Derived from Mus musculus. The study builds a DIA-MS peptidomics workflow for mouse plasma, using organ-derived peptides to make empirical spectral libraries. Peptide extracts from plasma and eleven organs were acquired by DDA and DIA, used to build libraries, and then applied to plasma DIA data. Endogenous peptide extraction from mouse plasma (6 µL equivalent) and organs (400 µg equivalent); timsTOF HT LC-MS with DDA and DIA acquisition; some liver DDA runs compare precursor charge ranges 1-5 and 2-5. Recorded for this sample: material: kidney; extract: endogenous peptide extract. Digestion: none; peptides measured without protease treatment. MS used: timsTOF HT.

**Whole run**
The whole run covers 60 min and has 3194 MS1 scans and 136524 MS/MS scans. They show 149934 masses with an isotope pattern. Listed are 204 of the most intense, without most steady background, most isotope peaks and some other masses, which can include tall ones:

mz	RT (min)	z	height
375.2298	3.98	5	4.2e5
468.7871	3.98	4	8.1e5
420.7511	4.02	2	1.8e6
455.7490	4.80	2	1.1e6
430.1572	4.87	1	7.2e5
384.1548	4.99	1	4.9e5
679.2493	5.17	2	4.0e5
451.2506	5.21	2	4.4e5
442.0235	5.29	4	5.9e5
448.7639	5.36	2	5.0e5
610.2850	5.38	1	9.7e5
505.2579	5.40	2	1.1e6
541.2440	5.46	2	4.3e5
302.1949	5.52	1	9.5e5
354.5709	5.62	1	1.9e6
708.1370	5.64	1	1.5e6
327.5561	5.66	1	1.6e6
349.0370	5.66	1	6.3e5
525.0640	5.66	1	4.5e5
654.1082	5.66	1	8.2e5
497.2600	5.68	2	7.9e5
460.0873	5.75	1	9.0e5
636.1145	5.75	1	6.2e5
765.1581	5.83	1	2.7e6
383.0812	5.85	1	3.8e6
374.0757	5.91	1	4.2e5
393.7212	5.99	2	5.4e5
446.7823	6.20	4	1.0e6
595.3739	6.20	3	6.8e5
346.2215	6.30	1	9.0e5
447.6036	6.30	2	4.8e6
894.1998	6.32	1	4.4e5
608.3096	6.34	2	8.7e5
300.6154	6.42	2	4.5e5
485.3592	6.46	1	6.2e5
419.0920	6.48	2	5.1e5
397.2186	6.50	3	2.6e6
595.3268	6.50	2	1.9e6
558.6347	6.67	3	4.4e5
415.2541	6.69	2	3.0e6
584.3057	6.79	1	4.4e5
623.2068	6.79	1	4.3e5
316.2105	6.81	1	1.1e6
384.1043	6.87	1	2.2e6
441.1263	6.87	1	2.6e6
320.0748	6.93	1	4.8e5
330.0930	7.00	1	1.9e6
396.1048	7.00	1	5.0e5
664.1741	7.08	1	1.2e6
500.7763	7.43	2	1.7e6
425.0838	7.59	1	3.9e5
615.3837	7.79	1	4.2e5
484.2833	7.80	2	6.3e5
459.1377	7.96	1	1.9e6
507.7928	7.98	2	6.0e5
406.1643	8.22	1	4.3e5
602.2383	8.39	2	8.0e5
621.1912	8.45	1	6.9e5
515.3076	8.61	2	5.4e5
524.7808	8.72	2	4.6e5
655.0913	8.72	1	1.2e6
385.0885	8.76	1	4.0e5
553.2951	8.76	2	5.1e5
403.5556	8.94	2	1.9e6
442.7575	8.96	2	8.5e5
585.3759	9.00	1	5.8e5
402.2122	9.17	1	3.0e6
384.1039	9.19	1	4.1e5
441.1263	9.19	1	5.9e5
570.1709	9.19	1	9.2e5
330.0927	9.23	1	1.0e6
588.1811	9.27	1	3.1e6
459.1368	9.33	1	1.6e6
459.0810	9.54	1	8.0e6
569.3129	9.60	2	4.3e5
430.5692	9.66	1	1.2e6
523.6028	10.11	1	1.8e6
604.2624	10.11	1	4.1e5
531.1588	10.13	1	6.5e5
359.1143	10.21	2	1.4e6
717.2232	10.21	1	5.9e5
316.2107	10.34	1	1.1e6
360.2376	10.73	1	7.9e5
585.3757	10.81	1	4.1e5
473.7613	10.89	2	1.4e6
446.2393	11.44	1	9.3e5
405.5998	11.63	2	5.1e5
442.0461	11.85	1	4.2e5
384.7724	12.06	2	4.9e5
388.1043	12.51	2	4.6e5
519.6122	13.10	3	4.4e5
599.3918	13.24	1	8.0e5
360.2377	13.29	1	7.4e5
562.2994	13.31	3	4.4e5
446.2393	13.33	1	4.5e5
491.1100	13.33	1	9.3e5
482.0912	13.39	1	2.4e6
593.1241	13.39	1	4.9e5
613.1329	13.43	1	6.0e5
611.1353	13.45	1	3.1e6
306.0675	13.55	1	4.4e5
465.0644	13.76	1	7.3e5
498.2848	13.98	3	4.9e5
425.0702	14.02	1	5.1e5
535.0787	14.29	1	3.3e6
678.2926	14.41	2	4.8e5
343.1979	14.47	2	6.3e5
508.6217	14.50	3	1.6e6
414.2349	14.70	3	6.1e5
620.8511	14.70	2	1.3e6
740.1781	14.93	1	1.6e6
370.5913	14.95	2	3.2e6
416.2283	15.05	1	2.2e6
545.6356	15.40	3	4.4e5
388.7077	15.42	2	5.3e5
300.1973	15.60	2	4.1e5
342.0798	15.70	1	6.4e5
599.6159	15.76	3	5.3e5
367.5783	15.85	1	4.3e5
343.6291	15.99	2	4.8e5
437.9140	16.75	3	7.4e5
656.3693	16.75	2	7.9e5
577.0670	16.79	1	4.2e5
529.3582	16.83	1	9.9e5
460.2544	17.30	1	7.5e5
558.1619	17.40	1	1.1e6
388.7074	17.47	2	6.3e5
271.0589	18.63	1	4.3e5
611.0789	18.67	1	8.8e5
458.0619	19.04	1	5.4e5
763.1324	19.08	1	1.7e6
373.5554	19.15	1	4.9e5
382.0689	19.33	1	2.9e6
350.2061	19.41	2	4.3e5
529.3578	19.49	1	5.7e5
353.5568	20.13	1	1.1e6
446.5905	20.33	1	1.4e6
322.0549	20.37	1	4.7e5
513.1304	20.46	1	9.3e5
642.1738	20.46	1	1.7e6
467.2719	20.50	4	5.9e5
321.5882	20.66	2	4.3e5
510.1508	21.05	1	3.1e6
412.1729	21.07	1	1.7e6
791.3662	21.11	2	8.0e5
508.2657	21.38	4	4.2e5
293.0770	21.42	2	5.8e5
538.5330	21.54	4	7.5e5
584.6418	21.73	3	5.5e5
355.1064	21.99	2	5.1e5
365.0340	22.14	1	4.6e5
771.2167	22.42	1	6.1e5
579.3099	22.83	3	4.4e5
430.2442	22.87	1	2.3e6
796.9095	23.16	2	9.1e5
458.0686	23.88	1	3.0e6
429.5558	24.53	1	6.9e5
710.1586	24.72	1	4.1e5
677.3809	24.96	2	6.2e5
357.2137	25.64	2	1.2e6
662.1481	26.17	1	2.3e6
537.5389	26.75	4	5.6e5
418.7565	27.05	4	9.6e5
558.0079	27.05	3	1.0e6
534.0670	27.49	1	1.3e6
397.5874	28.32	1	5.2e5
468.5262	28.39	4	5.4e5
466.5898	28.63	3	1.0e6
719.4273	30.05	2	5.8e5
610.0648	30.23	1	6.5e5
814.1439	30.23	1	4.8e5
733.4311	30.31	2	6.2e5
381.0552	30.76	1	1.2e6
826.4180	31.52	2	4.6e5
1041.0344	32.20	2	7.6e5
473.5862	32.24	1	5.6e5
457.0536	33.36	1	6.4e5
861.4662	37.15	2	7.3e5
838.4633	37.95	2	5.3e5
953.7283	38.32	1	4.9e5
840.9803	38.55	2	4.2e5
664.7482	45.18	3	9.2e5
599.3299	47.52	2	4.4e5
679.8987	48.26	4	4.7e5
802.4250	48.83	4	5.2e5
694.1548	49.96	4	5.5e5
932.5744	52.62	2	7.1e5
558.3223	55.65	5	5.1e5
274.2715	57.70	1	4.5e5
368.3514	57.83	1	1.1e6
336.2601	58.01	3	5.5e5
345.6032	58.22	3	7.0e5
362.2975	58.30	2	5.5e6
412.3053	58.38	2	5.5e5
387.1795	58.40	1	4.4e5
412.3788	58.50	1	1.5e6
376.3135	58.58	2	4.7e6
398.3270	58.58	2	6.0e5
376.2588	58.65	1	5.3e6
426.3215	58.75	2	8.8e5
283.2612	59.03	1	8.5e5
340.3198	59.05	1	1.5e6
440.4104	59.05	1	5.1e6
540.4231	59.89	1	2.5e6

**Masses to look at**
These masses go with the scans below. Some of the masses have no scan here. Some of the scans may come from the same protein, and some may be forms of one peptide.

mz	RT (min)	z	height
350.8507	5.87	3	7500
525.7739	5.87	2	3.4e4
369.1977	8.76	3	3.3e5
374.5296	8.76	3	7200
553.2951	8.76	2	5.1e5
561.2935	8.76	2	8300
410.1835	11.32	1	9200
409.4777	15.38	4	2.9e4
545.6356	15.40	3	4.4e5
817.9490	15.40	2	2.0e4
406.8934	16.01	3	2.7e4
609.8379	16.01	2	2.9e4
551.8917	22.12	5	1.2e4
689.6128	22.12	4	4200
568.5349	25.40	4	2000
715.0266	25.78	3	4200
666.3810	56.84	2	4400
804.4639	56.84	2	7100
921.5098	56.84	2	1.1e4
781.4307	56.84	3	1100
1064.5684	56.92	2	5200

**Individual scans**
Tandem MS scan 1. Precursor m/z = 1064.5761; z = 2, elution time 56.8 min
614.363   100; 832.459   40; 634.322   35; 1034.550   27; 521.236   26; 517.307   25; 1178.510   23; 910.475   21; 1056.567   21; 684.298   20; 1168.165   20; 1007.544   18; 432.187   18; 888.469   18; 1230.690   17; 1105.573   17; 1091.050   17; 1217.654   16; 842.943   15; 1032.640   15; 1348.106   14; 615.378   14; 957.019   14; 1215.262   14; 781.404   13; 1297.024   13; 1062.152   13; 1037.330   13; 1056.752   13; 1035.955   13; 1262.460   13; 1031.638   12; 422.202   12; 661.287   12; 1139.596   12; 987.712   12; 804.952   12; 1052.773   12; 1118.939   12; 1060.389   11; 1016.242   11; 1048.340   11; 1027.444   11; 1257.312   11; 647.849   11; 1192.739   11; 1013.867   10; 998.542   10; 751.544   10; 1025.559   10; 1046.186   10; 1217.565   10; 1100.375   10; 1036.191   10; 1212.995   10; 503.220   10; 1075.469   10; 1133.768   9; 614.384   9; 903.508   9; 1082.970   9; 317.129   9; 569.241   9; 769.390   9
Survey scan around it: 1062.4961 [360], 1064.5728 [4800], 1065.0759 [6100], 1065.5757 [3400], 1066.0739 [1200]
Best candidate: GGTAYAIYLLAMAAFPKKQN
Match probability: 90%
Not ruled out: -
From: Cytochrome c oxidase subunit 7A2, mitochondrial (Cox7a2, P48771)
Fragment annotation:
m/z 517.307: y4
m/z 614.363: y5
m/z 832.459: y7
m/z 903.508: y8
m/z 1034.550: y9
m/z 1105.573: y10
m/z 957.019: y17^2
m/z 1007.544: y18^2
m/z 521.236: b6
m/z 634.322: b7
m/z 910.475: b9
m/z 998.542: b19^2
m/z 432.187: b5-H2O
m/z 503.220: b6-H2O

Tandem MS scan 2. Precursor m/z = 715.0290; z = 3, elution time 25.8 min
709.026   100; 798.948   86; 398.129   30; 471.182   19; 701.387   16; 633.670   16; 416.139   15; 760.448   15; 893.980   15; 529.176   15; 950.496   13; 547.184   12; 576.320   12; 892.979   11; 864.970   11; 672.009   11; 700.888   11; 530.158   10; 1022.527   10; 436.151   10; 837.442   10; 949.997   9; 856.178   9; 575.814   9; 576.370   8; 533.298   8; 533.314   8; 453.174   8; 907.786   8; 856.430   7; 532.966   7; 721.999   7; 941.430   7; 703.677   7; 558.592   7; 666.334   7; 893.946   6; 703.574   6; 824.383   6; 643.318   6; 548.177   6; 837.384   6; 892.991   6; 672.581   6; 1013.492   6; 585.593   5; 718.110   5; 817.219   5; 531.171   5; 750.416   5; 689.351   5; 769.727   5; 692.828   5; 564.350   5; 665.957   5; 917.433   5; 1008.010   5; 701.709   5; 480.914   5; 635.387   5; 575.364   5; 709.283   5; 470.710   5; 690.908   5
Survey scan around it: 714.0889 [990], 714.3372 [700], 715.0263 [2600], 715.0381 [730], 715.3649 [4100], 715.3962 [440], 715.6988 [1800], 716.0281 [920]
Best candidate: EDNGMPVHLKGGASDALLYR
Match probability: 99%
Not ruled out: -
From: Cytochrome c oxidase subunit 7A2, mitochondrial (Cox7a2, P48771)
Fragment annotation:
m/z 564.350: y4
m/z 635.387: y5
m/z 750.416: y6
m/z 837.442: y7
m/z 1022.527: y10
m/z 575.814: y11^2
m/z 700.888: y13^2
m/z 798.948: y15^2
m/z 892.979: y17^2
m/z 949.997: y18^2
m/z 633.670: y18^3
m/z 672.009: y19^3
m/z 416.139: b4
m/z 547.184: b5
m/z 398.129: b4-H2O
m/z 529.176: b5-H2O
m/z 530.158: b5-NH3
m/z 709.026: p-H2O^3
m/z 575.364: internal-PVHLK
m/z 576.320: y11^2 M+1
m/z 701.387: y13^2 M+1
m/z 950.496: y18^2 M+1

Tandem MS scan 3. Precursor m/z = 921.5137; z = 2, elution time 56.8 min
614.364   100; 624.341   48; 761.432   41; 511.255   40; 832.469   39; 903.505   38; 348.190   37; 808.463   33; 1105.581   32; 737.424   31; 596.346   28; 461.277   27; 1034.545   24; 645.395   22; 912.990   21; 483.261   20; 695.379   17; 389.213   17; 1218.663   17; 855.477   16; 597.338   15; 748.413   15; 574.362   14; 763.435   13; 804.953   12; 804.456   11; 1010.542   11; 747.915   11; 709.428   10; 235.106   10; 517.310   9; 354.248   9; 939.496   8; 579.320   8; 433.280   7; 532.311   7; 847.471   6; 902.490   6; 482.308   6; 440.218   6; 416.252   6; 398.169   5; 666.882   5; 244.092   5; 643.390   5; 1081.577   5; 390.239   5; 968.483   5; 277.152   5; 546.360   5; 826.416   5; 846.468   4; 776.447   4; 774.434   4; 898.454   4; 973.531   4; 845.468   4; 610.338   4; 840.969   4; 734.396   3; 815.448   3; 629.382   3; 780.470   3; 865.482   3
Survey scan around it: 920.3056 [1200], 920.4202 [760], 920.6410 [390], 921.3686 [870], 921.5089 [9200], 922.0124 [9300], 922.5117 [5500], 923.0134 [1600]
Relative to scan 1, this peptide measures about 286.12 Da lighter. Shared peaks include that scan's y4, y5, y7, y8, y9 and y10. Shifted by that mass, divided by the ion's charge: that scan's b6 to 235.106 (b2 here), b7 to 348.190 (b3 here), b9 to 624.341 (b5 here), b19^2 to 855.477 (b15^2 here).
Best candidate: YAIYLLAMAAFPKKQN
Match probability: 90%
Not ruled out: -
From: Cytochrome c oxidase subunit 7A2, mitochondrial (Cox7a2, P48771)
Fragment annotation:
m/z 389.213: y3
m/z 517.310: y4
m/z 614.364: y5
m/z 761.432: y6
m/z 832.469: y7
m/z 903.505: y8
m/z 1034.545: y9
m/z 1105.581: y10
m/z 1218.663: y11
m/z 747.915: y13^2
m/z 804.456: y14^2
m/z 235.106: b2
m/z 348.190: b3
m/z 511.255: b4
m/z 624.341: b5
m/z 737.424: b6
m/z 808.463: b7
m/z 939.496: b8
m/z 1010.542: b9
m/z 1081.577: b10
m/z 855.477: b15^2
m/z 244.092: y2-NH3
m/z 597.338: y5-NH3
m/z 815.448: y7-NH3
m/z 846.468: b15-H2O^2
m/z 483.261: a4
m/z 596.346: a5
m/z 709.428: a6
m/z 780.470: a7
m/z 912.990: p-NH3^2
m/z 277.152: internal-IY
m/z 354.248: internal-PKK
m/z 390.239: internal-IYL
m/z 461.277: internal-AIYL
m/z 482.308: internal-PKKQ
m/z 748.413: y13^2 M+1
m/z 804.953: y14^2 M+1

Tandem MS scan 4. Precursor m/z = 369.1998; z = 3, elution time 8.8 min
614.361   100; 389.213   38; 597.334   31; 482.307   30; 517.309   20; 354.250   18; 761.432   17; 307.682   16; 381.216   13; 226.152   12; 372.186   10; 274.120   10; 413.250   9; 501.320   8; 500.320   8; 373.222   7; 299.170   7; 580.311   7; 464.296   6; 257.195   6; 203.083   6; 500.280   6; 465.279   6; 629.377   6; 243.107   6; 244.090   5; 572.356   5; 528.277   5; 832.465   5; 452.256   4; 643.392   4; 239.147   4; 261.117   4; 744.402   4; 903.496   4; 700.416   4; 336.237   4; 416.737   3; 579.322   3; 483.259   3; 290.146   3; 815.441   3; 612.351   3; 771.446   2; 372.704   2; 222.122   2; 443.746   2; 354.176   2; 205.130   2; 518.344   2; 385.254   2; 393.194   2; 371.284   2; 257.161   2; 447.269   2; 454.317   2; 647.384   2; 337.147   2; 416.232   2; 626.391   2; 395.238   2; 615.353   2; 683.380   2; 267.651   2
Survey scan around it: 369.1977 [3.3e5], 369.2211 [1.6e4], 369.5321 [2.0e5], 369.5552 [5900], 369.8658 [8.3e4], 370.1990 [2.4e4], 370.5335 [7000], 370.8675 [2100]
Compared with scan 3, the neutral mass is about 736.44 Da lighter. The peaks in common include that scan's y3, y4, y5, y6, y7 and y8.
Best candidate: AMAAFPKKQN
Match probability: 99%
Not ruled out: -
From: Cytochrome c oxidase subunit 7A2, mitochondrial (Cox7a2, P48771)
Fragment annotation:
m/z 261.117: y2
m/z 389.213: y3
m/z 517.309: y4
m/z 614.361: y5
m/z 307.682: y5^2
m/z 761.432: y6
m/z 381.216: y6^2
m/z 832.465: y7
m/z 416.737: y7^2
m/z 903.496: y8
m/z 452.256: y8^2
m/z 203.083: b2
m/z 274.120: b3
m/z 243.107: y2-H2O
m/z 244.090: y2-NH3
m/z 372.186: y3-NH3
m/z 500.280: y4-NH3
m/z 597.334: y5-NH3
m/z 299.170: y5-NH3^2
m/z 744.402: y6-NH3
m/z 372.704: y6-NH3^2
m/z 815.441: y7-NH3
m/z 443.746: y8-NH3^2
m/z 226.152: internal-PK
m/z 257.161: internal-KQ
m/z 257.195: internal-KK
m/z 290.146: internal-AAF
m/z 354.250: internal-PKK
m/z 373.222: internal-FPK
m/z 385.254: internal-KKQ
m/z 482.307: internal-PKKQ
m/z 501.320: internal-FPKK

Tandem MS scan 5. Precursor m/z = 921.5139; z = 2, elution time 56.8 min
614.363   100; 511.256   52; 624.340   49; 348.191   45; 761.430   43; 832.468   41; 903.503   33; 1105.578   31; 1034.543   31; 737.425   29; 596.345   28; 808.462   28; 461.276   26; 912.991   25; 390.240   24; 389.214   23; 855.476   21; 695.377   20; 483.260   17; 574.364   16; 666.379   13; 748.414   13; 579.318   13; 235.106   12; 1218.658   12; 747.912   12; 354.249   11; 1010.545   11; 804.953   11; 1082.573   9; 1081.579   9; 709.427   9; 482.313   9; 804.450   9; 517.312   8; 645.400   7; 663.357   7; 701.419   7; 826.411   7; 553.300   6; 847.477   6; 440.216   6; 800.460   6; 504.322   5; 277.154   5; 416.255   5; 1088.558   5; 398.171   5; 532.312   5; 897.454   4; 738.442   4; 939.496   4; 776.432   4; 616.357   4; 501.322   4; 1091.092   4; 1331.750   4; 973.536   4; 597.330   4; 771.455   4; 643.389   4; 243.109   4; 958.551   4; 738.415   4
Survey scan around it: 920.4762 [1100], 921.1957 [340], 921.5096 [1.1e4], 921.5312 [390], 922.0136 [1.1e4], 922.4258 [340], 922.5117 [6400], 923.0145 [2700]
Same precursor as scan 3 and at about the same time. Shared peaks include scan 3's y6, y7, y8, y9, y10, y11, y13^2 and y14^2.
Best candidate: YAIYLLAMAAFPKKQN
Match probability: 90%
Not ruled out: -
From: Cytochrome c oxidase subunit 7A2, mitochondrial (Cox7a2, P48771)
Fragment annotation:
m/z 389.214: y3
m/z 517.312: y4
m/z 614.363: y5
m/z 761.430: y6
m/z 832.468: y7
m/z 903.503: y8
m/z 1034.543: y9
m/z 1105.578: y10
m/z 553.300: y10^2
m/z 1218.658: y11
m/z 1331.750: y12
m/z 666.379: y12^2
m/z 747.912: y13^2
m/z 804.450: y14^2
m/z 235.106: b2
m/z 348.191: b3
m/z 511.256: b4
m/z 624.340: b5
m/z 737.425: b6
m/z 808.462: b7
m/z 939.496: b8
m/z 1010.545: b9
m/z 1081.579: b10
m/z 855.476: b15^2
m/z 243.109: y2-H2O
m/z 597.330: y5-NH3
m/z 1088.558: y10-NH3
m/z 483.260: a4
m/z 596.345: a5
m/z 709.427: a6
m/z 912.991: p-NH3^2
m/z 277.154: internal-IY
m/z 354.249: internal-PKK
m/z 390.240: internal-IYL
m/z 461.276: internal-AIYL
m/z 482.313: internal-PKKQ
m/z 501.322: internal-FPKK
m/z 748.414: y13^2 M+1
m/z 804.953: y14^2 M+1
m/z 1082.573: b10 M+1

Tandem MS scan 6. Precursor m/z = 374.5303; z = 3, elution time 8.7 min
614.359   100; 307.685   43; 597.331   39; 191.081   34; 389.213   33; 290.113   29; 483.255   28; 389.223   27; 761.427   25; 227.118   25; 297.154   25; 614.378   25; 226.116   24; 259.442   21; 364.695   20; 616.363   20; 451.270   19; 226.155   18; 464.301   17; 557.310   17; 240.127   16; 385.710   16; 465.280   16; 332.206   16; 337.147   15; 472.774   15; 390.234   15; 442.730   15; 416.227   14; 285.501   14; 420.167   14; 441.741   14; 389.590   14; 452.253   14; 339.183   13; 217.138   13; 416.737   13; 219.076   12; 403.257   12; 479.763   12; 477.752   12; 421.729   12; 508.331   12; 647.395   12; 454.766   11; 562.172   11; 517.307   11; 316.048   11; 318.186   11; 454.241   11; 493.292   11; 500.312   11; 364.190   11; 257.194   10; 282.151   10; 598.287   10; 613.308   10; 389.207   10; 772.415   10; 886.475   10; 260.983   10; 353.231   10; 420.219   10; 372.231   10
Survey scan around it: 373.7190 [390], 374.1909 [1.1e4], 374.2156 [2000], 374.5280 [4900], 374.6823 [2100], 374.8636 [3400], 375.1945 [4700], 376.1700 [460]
Compared with scan 4, the neutral mass is about 15.99 Da heavier. The peaks in common include scan 4's y3, y4, y5, y5^2, y6, y7^2 and y8^2. Shifted by that mass: scan 4's b2 to 219.076, b3 to 290.113.
Best candidate: AM[Oxidation]AAFPKKQN
Match probability: 99%
Not ruled out: -
From: Cytochrome c oxidase subunit 7A2, mitochondrial (Cox7a2, P48771)
Fragment annotation:
m/z 389.213: y3
m/z 517.307: y4
m/z 614.359: y5
m/z 307.685: y5^2
m/z 761.427: y6
m/z 416.737: y7^2
m/z 452.253: y8^2
m/z 219.076: b2
m/z 290.113: b3
m/z 597.331: y5-NH3
m/z 886.475: y8-NH3
m/z 226.116: b3-CH4SO
m/z 297.154: b4-CH4SO

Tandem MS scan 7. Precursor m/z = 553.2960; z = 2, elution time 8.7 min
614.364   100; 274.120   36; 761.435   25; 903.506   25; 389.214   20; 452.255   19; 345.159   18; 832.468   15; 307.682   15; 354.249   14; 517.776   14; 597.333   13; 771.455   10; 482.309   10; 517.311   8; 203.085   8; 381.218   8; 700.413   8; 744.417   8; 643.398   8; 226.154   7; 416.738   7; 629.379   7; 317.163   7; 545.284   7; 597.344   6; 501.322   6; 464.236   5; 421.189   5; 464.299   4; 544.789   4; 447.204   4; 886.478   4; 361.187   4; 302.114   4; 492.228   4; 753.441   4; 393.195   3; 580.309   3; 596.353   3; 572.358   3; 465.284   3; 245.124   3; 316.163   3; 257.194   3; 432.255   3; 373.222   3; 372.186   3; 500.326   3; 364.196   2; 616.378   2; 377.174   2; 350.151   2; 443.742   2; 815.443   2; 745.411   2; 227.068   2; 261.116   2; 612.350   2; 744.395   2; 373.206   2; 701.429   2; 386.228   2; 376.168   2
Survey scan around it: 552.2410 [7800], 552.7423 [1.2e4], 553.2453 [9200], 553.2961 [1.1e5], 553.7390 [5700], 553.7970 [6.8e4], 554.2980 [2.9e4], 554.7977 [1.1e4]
The same neutral mass as scan 4, at another charge and at about the same time. Shared peaks include scan 4's y5, y5^2, y6, y6^2, y7, y7^2, y8 and y8^2.
Best candidate: AMAAFPKKQN
Match probability: 99%
Not ruled out: -
From: Cytochrome c oxidase subunit 7A2, mitochondrial (Cox7a2, P48771)
Fragment annotation:
m/z 261.116: y2
m/z 389.214: y3
m/z 517.311: y4
m/z 614.364: y5
m/z 307.682: y5^2
m/z 761.435: y6
m/z 381.218: y6^2
m/z 832.468: y7
m/z 416.738: y7^2
m/z 903.506: y8
m/z 452.255: y8^2
m/z 517.776: y9^2
m/z 203.085: b2
m/z 274.120: b3
m/z 345.159: b4
m/z 492.228: b5
m/z 372.186: y3-NH3
m/z 597.333: y5-NH3
m/z 815.443: y7-NH3
m/z 886.478: y8-NH3
m/z 443.742: y8-NH3^2
m/z 317.163: a4
m/z 464.236: a5
m/z 226.154: internal-PK
m/z 354.249: internal-PKK
m/z 373.222: internal-FPK
m/z 421.189: internal-MAAF
m/z 482.309: internal-PKKQ
m/z 501.322: internal-FPKK

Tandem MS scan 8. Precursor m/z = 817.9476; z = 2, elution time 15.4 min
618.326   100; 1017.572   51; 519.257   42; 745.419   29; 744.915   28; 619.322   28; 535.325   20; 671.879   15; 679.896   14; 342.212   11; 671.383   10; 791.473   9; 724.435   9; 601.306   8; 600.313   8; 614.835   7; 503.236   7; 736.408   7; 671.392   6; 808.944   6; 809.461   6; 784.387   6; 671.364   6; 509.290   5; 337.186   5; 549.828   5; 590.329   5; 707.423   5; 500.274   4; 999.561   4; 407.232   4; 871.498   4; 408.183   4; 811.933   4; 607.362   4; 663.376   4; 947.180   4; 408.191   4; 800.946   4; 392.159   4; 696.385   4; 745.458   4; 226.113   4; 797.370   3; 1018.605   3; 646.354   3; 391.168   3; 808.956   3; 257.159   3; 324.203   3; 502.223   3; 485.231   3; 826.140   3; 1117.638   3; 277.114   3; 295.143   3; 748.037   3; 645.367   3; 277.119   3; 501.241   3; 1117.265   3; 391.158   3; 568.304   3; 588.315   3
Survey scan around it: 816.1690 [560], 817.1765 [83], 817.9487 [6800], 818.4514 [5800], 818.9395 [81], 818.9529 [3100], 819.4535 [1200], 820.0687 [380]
Best candidate: FENKVPEKQKLFQ
Match probability: 99%
Not ruled out: -
From: Cytochrome c oxidase subunit 7A2, mitochondrial (Cox7a2, P48771)
Fragment annotation:
m/z 407.232: y3
m/z 535.325: y4
m/z 663.376: y5
m/z 791.473: y6
m/z 1017.572: y8
m/z 509.290: y8^2
m/z 679.896: y11^2
m/z 277.119: b2
m/z 391.158: b3
m/z 519.257: b4
m/z 618.326: b5
m/z 614.835: b10^2
m/z 671.383: b11^2
m/z 744.915: b12^2
m/z 646.354: y5-NH3
m/z 999.561: y8-H2O
m/z 549.828: y9-H2O^2
m/z 501.241: b4-H2O
m/z 502.223: b4-NH3
m/z 600.313: b5-H2O
m/z 601.306: b5-NH3
m/z 736.408: b12-NH3^2
m/z 590.329: a5
m/z 808.944: p-H2O^2
m/z 257.159: internal-KQ
m/z 342.212: internal-NKV
m/z 724.435: internal-PEKQKL
m/z 671.879: b11^2 M+1
m/z 745.419: b12^2 M+1

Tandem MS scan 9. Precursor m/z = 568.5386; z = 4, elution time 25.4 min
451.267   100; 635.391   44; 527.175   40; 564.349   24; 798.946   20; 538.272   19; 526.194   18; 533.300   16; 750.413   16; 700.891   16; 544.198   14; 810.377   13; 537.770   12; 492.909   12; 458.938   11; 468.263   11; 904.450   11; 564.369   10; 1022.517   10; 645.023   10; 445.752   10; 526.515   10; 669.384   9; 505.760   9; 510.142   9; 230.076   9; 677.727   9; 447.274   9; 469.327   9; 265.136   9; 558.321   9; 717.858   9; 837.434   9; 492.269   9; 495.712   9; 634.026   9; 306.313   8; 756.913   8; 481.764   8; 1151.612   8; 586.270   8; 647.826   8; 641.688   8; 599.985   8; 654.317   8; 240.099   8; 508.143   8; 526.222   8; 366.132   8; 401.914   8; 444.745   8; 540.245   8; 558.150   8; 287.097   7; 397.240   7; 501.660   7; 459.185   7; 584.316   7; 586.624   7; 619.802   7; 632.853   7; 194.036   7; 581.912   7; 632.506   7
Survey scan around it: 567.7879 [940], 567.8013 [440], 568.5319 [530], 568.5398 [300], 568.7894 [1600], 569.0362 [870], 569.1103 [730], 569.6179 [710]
Compared with scan 2, the neutral mass is about 128.06 Da heavier. The peaks in common include scan 2's y4, y5, y6, y7, y10, y13^2 and y15^2. Moved by the same mass: scan 2's b4 to 544.198 (b5 here).
Best candidate: QEDNGMPVHLKGGASDALLYR
Match probability: 90%
Not ruled out: -
From: Cytochrome c oxidase subunit 7A2, mitochondrial (Cox7a2, P48771)
Fragment annotation:
m/z 451.267: y3
m/z 564.349: y4
m/z 635.391: y5
m/z 750.413: y6
m/z 837.434: y7
m/z 1022.517: y10
m/z 700.891: y13^2
m/z 798.946: y15^2
m/z 544.198: b5
m/z 240.099: b2-H2O
m/z 526.194: b5-H2O
m/z 527.175: b5-NH3
m/z 495.712: b9-H2O^2
m/z 230.076: internal-DN
m/z 287.097: internal-DNG
m/z 447.274: internal-PVHL

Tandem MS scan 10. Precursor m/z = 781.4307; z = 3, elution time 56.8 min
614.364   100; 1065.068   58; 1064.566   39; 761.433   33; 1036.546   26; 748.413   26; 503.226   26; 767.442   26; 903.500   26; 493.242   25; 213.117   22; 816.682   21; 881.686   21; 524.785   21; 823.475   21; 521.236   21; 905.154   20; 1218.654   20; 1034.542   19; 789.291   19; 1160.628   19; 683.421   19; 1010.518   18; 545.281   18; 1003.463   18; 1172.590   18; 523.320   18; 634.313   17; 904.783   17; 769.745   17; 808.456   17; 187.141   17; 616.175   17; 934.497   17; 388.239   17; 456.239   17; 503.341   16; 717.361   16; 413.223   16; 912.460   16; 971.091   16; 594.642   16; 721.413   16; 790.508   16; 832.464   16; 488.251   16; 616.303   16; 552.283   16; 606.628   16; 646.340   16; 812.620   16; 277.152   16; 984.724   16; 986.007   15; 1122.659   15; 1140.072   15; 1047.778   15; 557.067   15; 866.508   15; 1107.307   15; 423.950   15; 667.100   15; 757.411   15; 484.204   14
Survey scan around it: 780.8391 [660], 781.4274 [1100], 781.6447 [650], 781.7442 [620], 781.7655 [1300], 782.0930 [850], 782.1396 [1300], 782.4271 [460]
Relative to scan 1, this peptide measures about 214.13 Da heavier. Shared peaks include that scan's y5, y7, y8 and y9.
Best candidate: TLGGTAYAIYLLAMAAFPKKQN
Match probability: 90%
Not ruled out: -
From: Cytochrome c oxidase subunit 7A2, mitochondrial (Cox7a2, P48771)
Fragment annotation:
m/z 614.364: y5
m/z 761.433: y6
m/z 832.464: y7
m/z 903.500: y8
m/z 1034.542: y9
m/z 1218.654: y11
m/z 1064.566: y20^2
m/z 717.361: b8-H2O
m/z 187.141: a2
m/z 1065.068: y20^2 M+1

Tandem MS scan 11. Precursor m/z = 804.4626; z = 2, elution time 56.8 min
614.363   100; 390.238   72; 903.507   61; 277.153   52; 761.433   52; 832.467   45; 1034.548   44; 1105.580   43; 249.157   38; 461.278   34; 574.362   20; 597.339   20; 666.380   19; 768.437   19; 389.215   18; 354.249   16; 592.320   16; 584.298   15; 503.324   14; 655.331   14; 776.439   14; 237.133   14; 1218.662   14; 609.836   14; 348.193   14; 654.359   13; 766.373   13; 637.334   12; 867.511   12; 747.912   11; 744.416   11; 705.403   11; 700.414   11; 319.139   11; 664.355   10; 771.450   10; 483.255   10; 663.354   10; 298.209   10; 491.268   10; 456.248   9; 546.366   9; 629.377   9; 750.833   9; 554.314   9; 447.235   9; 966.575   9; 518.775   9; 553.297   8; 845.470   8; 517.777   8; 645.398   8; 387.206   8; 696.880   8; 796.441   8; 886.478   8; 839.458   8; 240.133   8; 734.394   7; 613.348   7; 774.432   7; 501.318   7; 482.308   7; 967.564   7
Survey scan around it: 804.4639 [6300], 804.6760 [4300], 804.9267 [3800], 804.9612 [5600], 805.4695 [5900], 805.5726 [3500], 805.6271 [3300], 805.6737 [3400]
Against scan 3, this peptide measures about 234.10 Da lighter. Shared peaks include that scan's y5, y6, y7, y8, y9, y10, y11 and y13^2. Shifted by that mass: scan 3's b4 to 277.153 (b2 here), b5 to 390.238 (b3 here), b6 to 503.324 (b4 here), b7 to 574.362 (b5 here), b8 to 705.403 (b6 here).
Best candidate: IYLLAMAAFPKKQN
Match probability: 90%
Not ruled out: -
From: Cytochrome c oxidase subunit 7A2, mitochondrial (Cox7a2, P48771)
Fragment annotation:
m/z 389.215: y3
m/z 614.363: y5
m/z 761.433: y6
m/z 832.467: y7
m/z 903.507: y8
m/z 1034.548: y9
m/z 517.777: y9^2
m/z 1105.580: y10
m/z 553.297: y10^2
m/z 1218.662: y11
m/z 609.836: y11^2
m/z 666.380: y12^2
m/z 747.912: y13^2
m/z 277.153: b2
m/z 390.238: b3
m/z 503.324: b4
m/z 574.362: b5
m/z 705.403: b6
m/z 776.439: b7
m/z 597.339: y5-NH3
m/z 886.478: y8-NH3
m/z 249.157: a2
m/z 546.366: a5
m/z 354.249: internal-PKK
m/z 387.206: internal-LAMA
m/z 461.278: internal-YLLA
m/z 482.308: internal-PKKQ
m/z 501.318: internal-FPKK

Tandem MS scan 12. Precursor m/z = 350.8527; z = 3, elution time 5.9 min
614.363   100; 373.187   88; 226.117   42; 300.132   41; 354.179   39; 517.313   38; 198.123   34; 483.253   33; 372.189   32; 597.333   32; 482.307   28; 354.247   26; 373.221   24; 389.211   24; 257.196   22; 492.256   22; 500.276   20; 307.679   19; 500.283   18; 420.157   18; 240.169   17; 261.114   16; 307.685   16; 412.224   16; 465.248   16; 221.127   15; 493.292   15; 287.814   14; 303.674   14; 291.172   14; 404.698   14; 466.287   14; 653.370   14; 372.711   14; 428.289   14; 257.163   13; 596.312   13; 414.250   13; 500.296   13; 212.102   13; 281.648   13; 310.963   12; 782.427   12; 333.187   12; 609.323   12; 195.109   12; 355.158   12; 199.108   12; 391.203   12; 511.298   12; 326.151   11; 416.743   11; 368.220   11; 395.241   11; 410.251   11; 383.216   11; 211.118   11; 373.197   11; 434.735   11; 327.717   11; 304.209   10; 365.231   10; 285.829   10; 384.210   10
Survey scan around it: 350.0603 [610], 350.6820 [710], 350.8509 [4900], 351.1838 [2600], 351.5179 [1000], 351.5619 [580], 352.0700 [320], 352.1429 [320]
Relative to scan 6, this peptide measures about 71.03 Da lighter. Shared peaks include scan 6's y3, y4, y5, y5^2 and y7^2.
Best candidate: M[Oxidation]AAFPKKQN
Match probability: 99%
Not ruled out: -
From: Cytochrome c oxidase subunit 7A2, mitochondrial (Cox7a2, P48771)
Fragment annotation:
m/z 261.114: y2
m/z 389.211: y3
m/z 195.109: y3^2
m/z 517.313: y4
m/z 614.363: y5
m/z 307.685: y5^2
m/z 416.743: y7^2
m/z 372.189: y3-NH3
m/z 500.283: y4-NH3
m/z 597.333: y5-NH3
m/z 372.711: y6-NH3^2
m/z 226.117: b3-CH4SO
m/z 373.187: b4-CH4SO
m/z 373.221: internal-FPK
m/z 482.307: internal-PKKQ

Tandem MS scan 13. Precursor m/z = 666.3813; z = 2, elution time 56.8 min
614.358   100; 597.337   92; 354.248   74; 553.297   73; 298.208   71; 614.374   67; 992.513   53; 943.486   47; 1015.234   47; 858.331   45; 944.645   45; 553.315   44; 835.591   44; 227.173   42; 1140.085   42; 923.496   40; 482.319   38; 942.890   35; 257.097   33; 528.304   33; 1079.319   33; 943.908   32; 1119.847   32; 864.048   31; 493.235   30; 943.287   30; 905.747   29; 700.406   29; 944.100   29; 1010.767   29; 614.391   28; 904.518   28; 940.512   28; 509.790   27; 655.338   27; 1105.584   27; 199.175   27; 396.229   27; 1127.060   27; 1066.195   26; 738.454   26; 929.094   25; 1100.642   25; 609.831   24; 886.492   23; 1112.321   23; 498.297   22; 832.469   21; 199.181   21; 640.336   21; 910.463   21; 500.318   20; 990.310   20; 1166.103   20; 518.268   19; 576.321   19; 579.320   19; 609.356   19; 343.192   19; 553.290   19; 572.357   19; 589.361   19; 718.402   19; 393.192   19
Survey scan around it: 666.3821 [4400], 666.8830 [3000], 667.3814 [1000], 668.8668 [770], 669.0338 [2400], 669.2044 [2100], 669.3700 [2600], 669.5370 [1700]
Compared with scan 7, the neutral mass is about 226.17 Da heavier. Recurring here: that scan's y5 and y7. Shifted by that mass: that scan's b5 to 718.402 (b7 here).
Best candidate: LLAMAAFPKKQN
Match probability: 90%
Not ruled out: -
From: Cytochrome c oxidase subunit 7A2, mitochondrial (Cox7a2, P48771)
Fragment annotation:
m/z 614.358: y5
m/z 832.469: y7
m/z 1105.584: y10
m/z 553.297: y10^2
m/z 609.831: y11^2
m/z 227.173: b2
m/z 298.208: b3
m/z 718.402: b7
m/z 597.337: y5-NH3
m/z 886.492: y8-NH3
m/z 553.315: b6-H2O
m/z 199.181: a2
m/z 354.248: internal-PKK

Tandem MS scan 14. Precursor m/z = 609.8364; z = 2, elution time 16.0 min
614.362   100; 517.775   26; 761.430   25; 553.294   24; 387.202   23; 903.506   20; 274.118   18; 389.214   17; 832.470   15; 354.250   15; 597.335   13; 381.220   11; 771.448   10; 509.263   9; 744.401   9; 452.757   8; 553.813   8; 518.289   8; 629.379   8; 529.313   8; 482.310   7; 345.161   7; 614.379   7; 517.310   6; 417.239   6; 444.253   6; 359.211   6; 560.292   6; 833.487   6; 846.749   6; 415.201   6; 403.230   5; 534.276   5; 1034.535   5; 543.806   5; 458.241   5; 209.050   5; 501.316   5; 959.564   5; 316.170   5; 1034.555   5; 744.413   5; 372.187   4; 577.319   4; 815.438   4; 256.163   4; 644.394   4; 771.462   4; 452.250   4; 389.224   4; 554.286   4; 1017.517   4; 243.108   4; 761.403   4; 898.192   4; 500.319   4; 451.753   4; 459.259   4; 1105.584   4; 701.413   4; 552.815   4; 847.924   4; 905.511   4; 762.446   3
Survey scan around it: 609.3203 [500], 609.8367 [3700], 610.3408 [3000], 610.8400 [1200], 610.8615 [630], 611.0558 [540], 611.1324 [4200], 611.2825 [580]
Against scan 4, this peptide measures about 113.08 Da heavier. Shared peaks include that scan's y3, y4, y5, y6, y6^2, y7, y8 and y8^2. Moved by the same mass: scan 4's b2 to 316.170 (b3 here), b3 to 387.202 (b4 here).
Best candidate: LAMAAFPKKQN
Match probability: 99%
Not ruled out: -
From: Cytochrome c oxidase subunit 7A2, mitochondrial (Cox7a2, P48771)
Fragment annotation:
m/z 389.214: y3
m/z 517.310: y4
m/z 614.362: y5
m/z 761.430: y6
m/z 381.220: y6^2
m/z 832.470: y7
m/z 903.506: y8
m/z 452.250: y8^2
m/z 1034.555: y9
m/z 517.775: y9^2
m/z 1105.584: y10
m/z 553.294: y10^2
m/z 316.170: b3
m/z 387.202: b4
m/z 458.241: b5
m/z 543.806: b10^2
m/z 243.108: y2-H2O
m/z 372.187: y3-NH3
m/z 597.335: y5-NH3
m/z 744.401: y6-NH3
m/z 815.438: y7-NH3
m/z 1017.517: y9-NH3
m/z 509.263: y9-NH3^2
m/z 359.211: a4
m/z 345.161: internal-AMAA
m/z 354.250: internal-PKK
m/z 482.310: internal-PKKQ
m/z 501.316: internal-FPKK

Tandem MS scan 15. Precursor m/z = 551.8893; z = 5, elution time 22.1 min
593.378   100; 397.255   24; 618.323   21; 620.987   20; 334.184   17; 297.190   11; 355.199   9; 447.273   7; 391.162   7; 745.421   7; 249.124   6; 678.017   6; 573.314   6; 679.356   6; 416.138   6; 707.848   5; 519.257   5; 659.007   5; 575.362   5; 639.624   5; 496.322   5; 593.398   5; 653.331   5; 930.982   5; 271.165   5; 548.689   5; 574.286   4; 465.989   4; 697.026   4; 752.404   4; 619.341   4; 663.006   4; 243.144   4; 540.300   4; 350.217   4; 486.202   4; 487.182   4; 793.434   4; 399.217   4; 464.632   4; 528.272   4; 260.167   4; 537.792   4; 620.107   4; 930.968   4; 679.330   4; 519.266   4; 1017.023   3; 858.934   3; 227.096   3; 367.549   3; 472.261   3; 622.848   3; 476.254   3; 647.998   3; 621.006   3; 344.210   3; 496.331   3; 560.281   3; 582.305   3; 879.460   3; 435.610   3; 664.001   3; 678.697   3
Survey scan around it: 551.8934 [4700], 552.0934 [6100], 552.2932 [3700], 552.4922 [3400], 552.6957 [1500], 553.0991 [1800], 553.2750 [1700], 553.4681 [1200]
Compared with scan 8, the neutral mass is about 1120.53 Da heavier. The peaks in common include that scan's b3, b4 and b5.
Best candidate: FENKVPEKQKLFQEDNGMPVHLK
Match probability: 90%
Not ruled out: -
From: Cytochrome c oxidase subunit 7A2, mitochondrial (Cox7a2, P48771)
Fragment annotation:
m/z 397.255: y3
m/z 496.322: y4
m/z 593.378: y5
m/z 297.190: y5^2
m/z 707.848: y12^2
m/z 391.162: b3
m/z 519.257: b4
m/z 618.323: b5
m/z 930.982: b15^2
m/z 620.987: b15^3
m/z 659.007: b16^3
m/z 678.017: b17^3
m/z 249.124: a2
m/z 243.144: internal-NK
m/z 350.217: internal-VHL
m/z 355.199: internal-PEK
m/z 416.138: internal-EDNG
m/z 447.273: internal-PVHL
m/z 487.182: internal-QEDN

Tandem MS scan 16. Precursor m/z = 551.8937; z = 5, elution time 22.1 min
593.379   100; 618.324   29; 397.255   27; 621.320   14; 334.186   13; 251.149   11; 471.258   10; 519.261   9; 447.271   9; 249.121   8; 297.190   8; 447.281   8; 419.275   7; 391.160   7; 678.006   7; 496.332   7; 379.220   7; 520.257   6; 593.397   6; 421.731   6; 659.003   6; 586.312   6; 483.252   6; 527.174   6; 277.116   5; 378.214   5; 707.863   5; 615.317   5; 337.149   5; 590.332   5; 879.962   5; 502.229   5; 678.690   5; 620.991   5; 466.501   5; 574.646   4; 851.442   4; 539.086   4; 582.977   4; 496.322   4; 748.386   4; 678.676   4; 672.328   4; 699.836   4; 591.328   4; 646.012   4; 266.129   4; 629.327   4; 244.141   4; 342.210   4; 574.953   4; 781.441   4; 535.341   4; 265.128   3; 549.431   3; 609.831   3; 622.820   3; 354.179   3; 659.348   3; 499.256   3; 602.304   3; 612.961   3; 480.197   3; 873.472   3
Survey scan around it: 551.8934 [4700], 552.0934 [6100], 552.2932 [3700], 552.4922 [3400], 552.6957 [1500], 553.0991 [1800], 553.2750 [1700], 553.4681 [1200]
The same precursor as scan 15 and at about the same time. The peaks in common include that scan's b5, b15^3, b16^3, b17^3, y3, y4, y5 and y5^2.
Best candidate: FENKVPEKQKLFQEDNGMPVHLK
Match probability: 99%
Not ruled out: -
From: Cytochrome c oxidase subunit 7A2, mitochondrial (Cox7a2, P48771)
Fragment annotation:
m/z 397.255: y3
m/z 496.322: y4
m/z 593.379: y5
m/z 297.190: y5^2
m/z 781.441: y7
m/z 277.116: b2
m/z 391.160: b3
m/z 519.261: b4
m/z 618.324: b5
m/z 873.472: b14^2
m/z 620.991: b15^3
m/z 659.003: b16^3
m/z 678.006: b17^3
m/z 502.229: b4-NH3
m/z 249.121: a2
m/z 590.332: a5
m/z 251.149: internal-HL
m/z 334.186: internal-PVH
m/z 447.271: internal-PVHL
m/z 471.258: internal-ENKV
m/z 483.252: internal-PEKQ

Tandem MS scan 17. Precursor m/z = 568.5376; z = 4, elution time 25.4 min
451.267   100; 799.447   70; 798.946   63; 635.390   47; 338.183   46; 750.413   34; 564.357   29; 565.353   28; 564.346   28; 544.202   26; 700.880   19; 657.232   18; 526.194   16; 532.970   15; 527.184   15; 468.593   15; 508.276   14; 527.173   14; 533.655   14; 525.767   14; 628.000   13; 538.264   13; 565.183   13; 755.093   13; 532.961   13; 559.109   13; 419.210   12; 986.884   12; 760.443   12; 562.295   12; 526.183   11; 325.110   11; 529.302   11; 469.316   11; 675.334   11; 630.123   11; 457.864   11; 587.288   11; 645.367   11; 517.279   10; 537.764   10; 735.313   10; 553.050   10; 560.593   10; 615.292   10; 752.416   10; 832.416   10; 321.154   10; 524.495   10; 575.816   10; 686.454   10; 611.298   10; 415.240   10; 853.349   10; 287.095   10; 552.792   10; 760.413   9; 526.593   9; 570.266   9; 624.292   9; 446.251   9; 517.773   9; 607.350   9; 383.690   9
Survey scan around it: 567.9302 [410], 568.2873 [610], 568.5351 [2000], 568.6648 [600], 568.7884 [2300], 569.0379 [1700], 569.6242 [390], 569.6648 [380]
The same precursor as scan 9 and at about the same time. Shared peaks include scan 9's b5, y3, y4, y5, y6, y13^2 and y15^2.
Best candidate: QEDNGMPVHLKGGASDALLYR
Match probability: 90%
Not ruled out: -
From: Cytochrome c oxidase subunit 7A2, mitochondrial (Cox7a2, P48771)
Fragment annotation:
m/z 338.183: y2
m/z 451.267: y3
m/z 564.346: y4
m/z 635.390: y5
m/z 750.413: y6
m/z 575.816: y11^2
m/z 700.880: y13^2
m/z 798.946: y15^2
m/z 532.970: y15^3
m/z 544.202: b5
m/z 321.154: y2-NH3
m/z 526.194: b5-H2O
m/z 527.173: b5-NH3
m/z 657.232: b6-H2O
m/z 853.349: b8-H2O
m/z 799.447: y15^2 M+1

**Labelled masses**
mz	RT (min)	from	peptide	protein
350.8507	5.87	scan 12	M[Oxidation]AAFPKKQN	Cox7a2
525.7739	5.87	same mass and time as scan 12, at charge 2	M[Oxidation]AAFPKKQN	Cox7a2
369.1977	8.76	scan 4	AMAAFPKKQN	Cox7a2
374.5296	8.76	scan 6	AM[Oxidation]AAFPKKQN	Cox7a2
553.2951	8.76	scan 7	AMAAFPKKQN	Cox7a2
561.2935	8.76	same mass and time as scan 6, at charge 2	AM[Oxidation]AAFPKKQN	Cox7a2
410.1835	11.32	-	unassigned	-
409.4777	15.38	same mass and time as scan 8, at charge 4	FENKVPEKQKLFQ	Cox7a2
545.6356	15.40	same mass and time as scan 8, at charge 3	FENKVPEKQKLFQ	Cox7a2
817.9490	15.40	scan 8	FENKVPEKQKLFQ	Cox7a2
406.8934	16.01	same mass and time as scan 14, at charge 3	LAMAAFPKKQN	Cox7a2
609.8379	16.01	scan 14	LAMAAFPKKQN	Cox7a2
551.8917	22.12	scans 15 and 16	FENKVPEKQKLFQEDNGMPVHLK	Cox7a2
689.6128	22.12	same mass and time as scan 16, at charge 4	FENKVPEKQKLFQEDNGMPVHLK	Cox7a2
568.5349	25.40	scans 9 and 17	QEDNGMPVHLKGGASDALLYR	Cox7a2
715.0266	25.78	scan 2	EDNGMPVHLKGGASDALLYR	Cox7a2
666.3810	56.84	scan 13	LLAMAAFPKKQN	Cox7a2
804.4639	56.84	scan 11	IYLLAMAAFPKKQN	Cox7a2
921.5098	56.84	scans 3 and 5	YAIYLLAMAAFPKKQN	Cox7a2
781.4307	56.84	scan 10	TLGGTAYAIYLLAMAAFPKKQN	Cox7a2
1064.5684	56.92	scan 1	GGTAYAIYLLAMAAFPKKQN	Cox7a2

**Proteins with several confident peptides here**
- Scans 1, 2, 3, 4, 5, 6, 7, 8, 9, 10, 11, 12, 13, 14, 15, 16 and 17: 12 peptides of Cytochrome c oxidase subunit 7A2, mitochondrial (Cox7a2, P48771). These scans cover residues 24-56 and 62-83 of its 83 residues.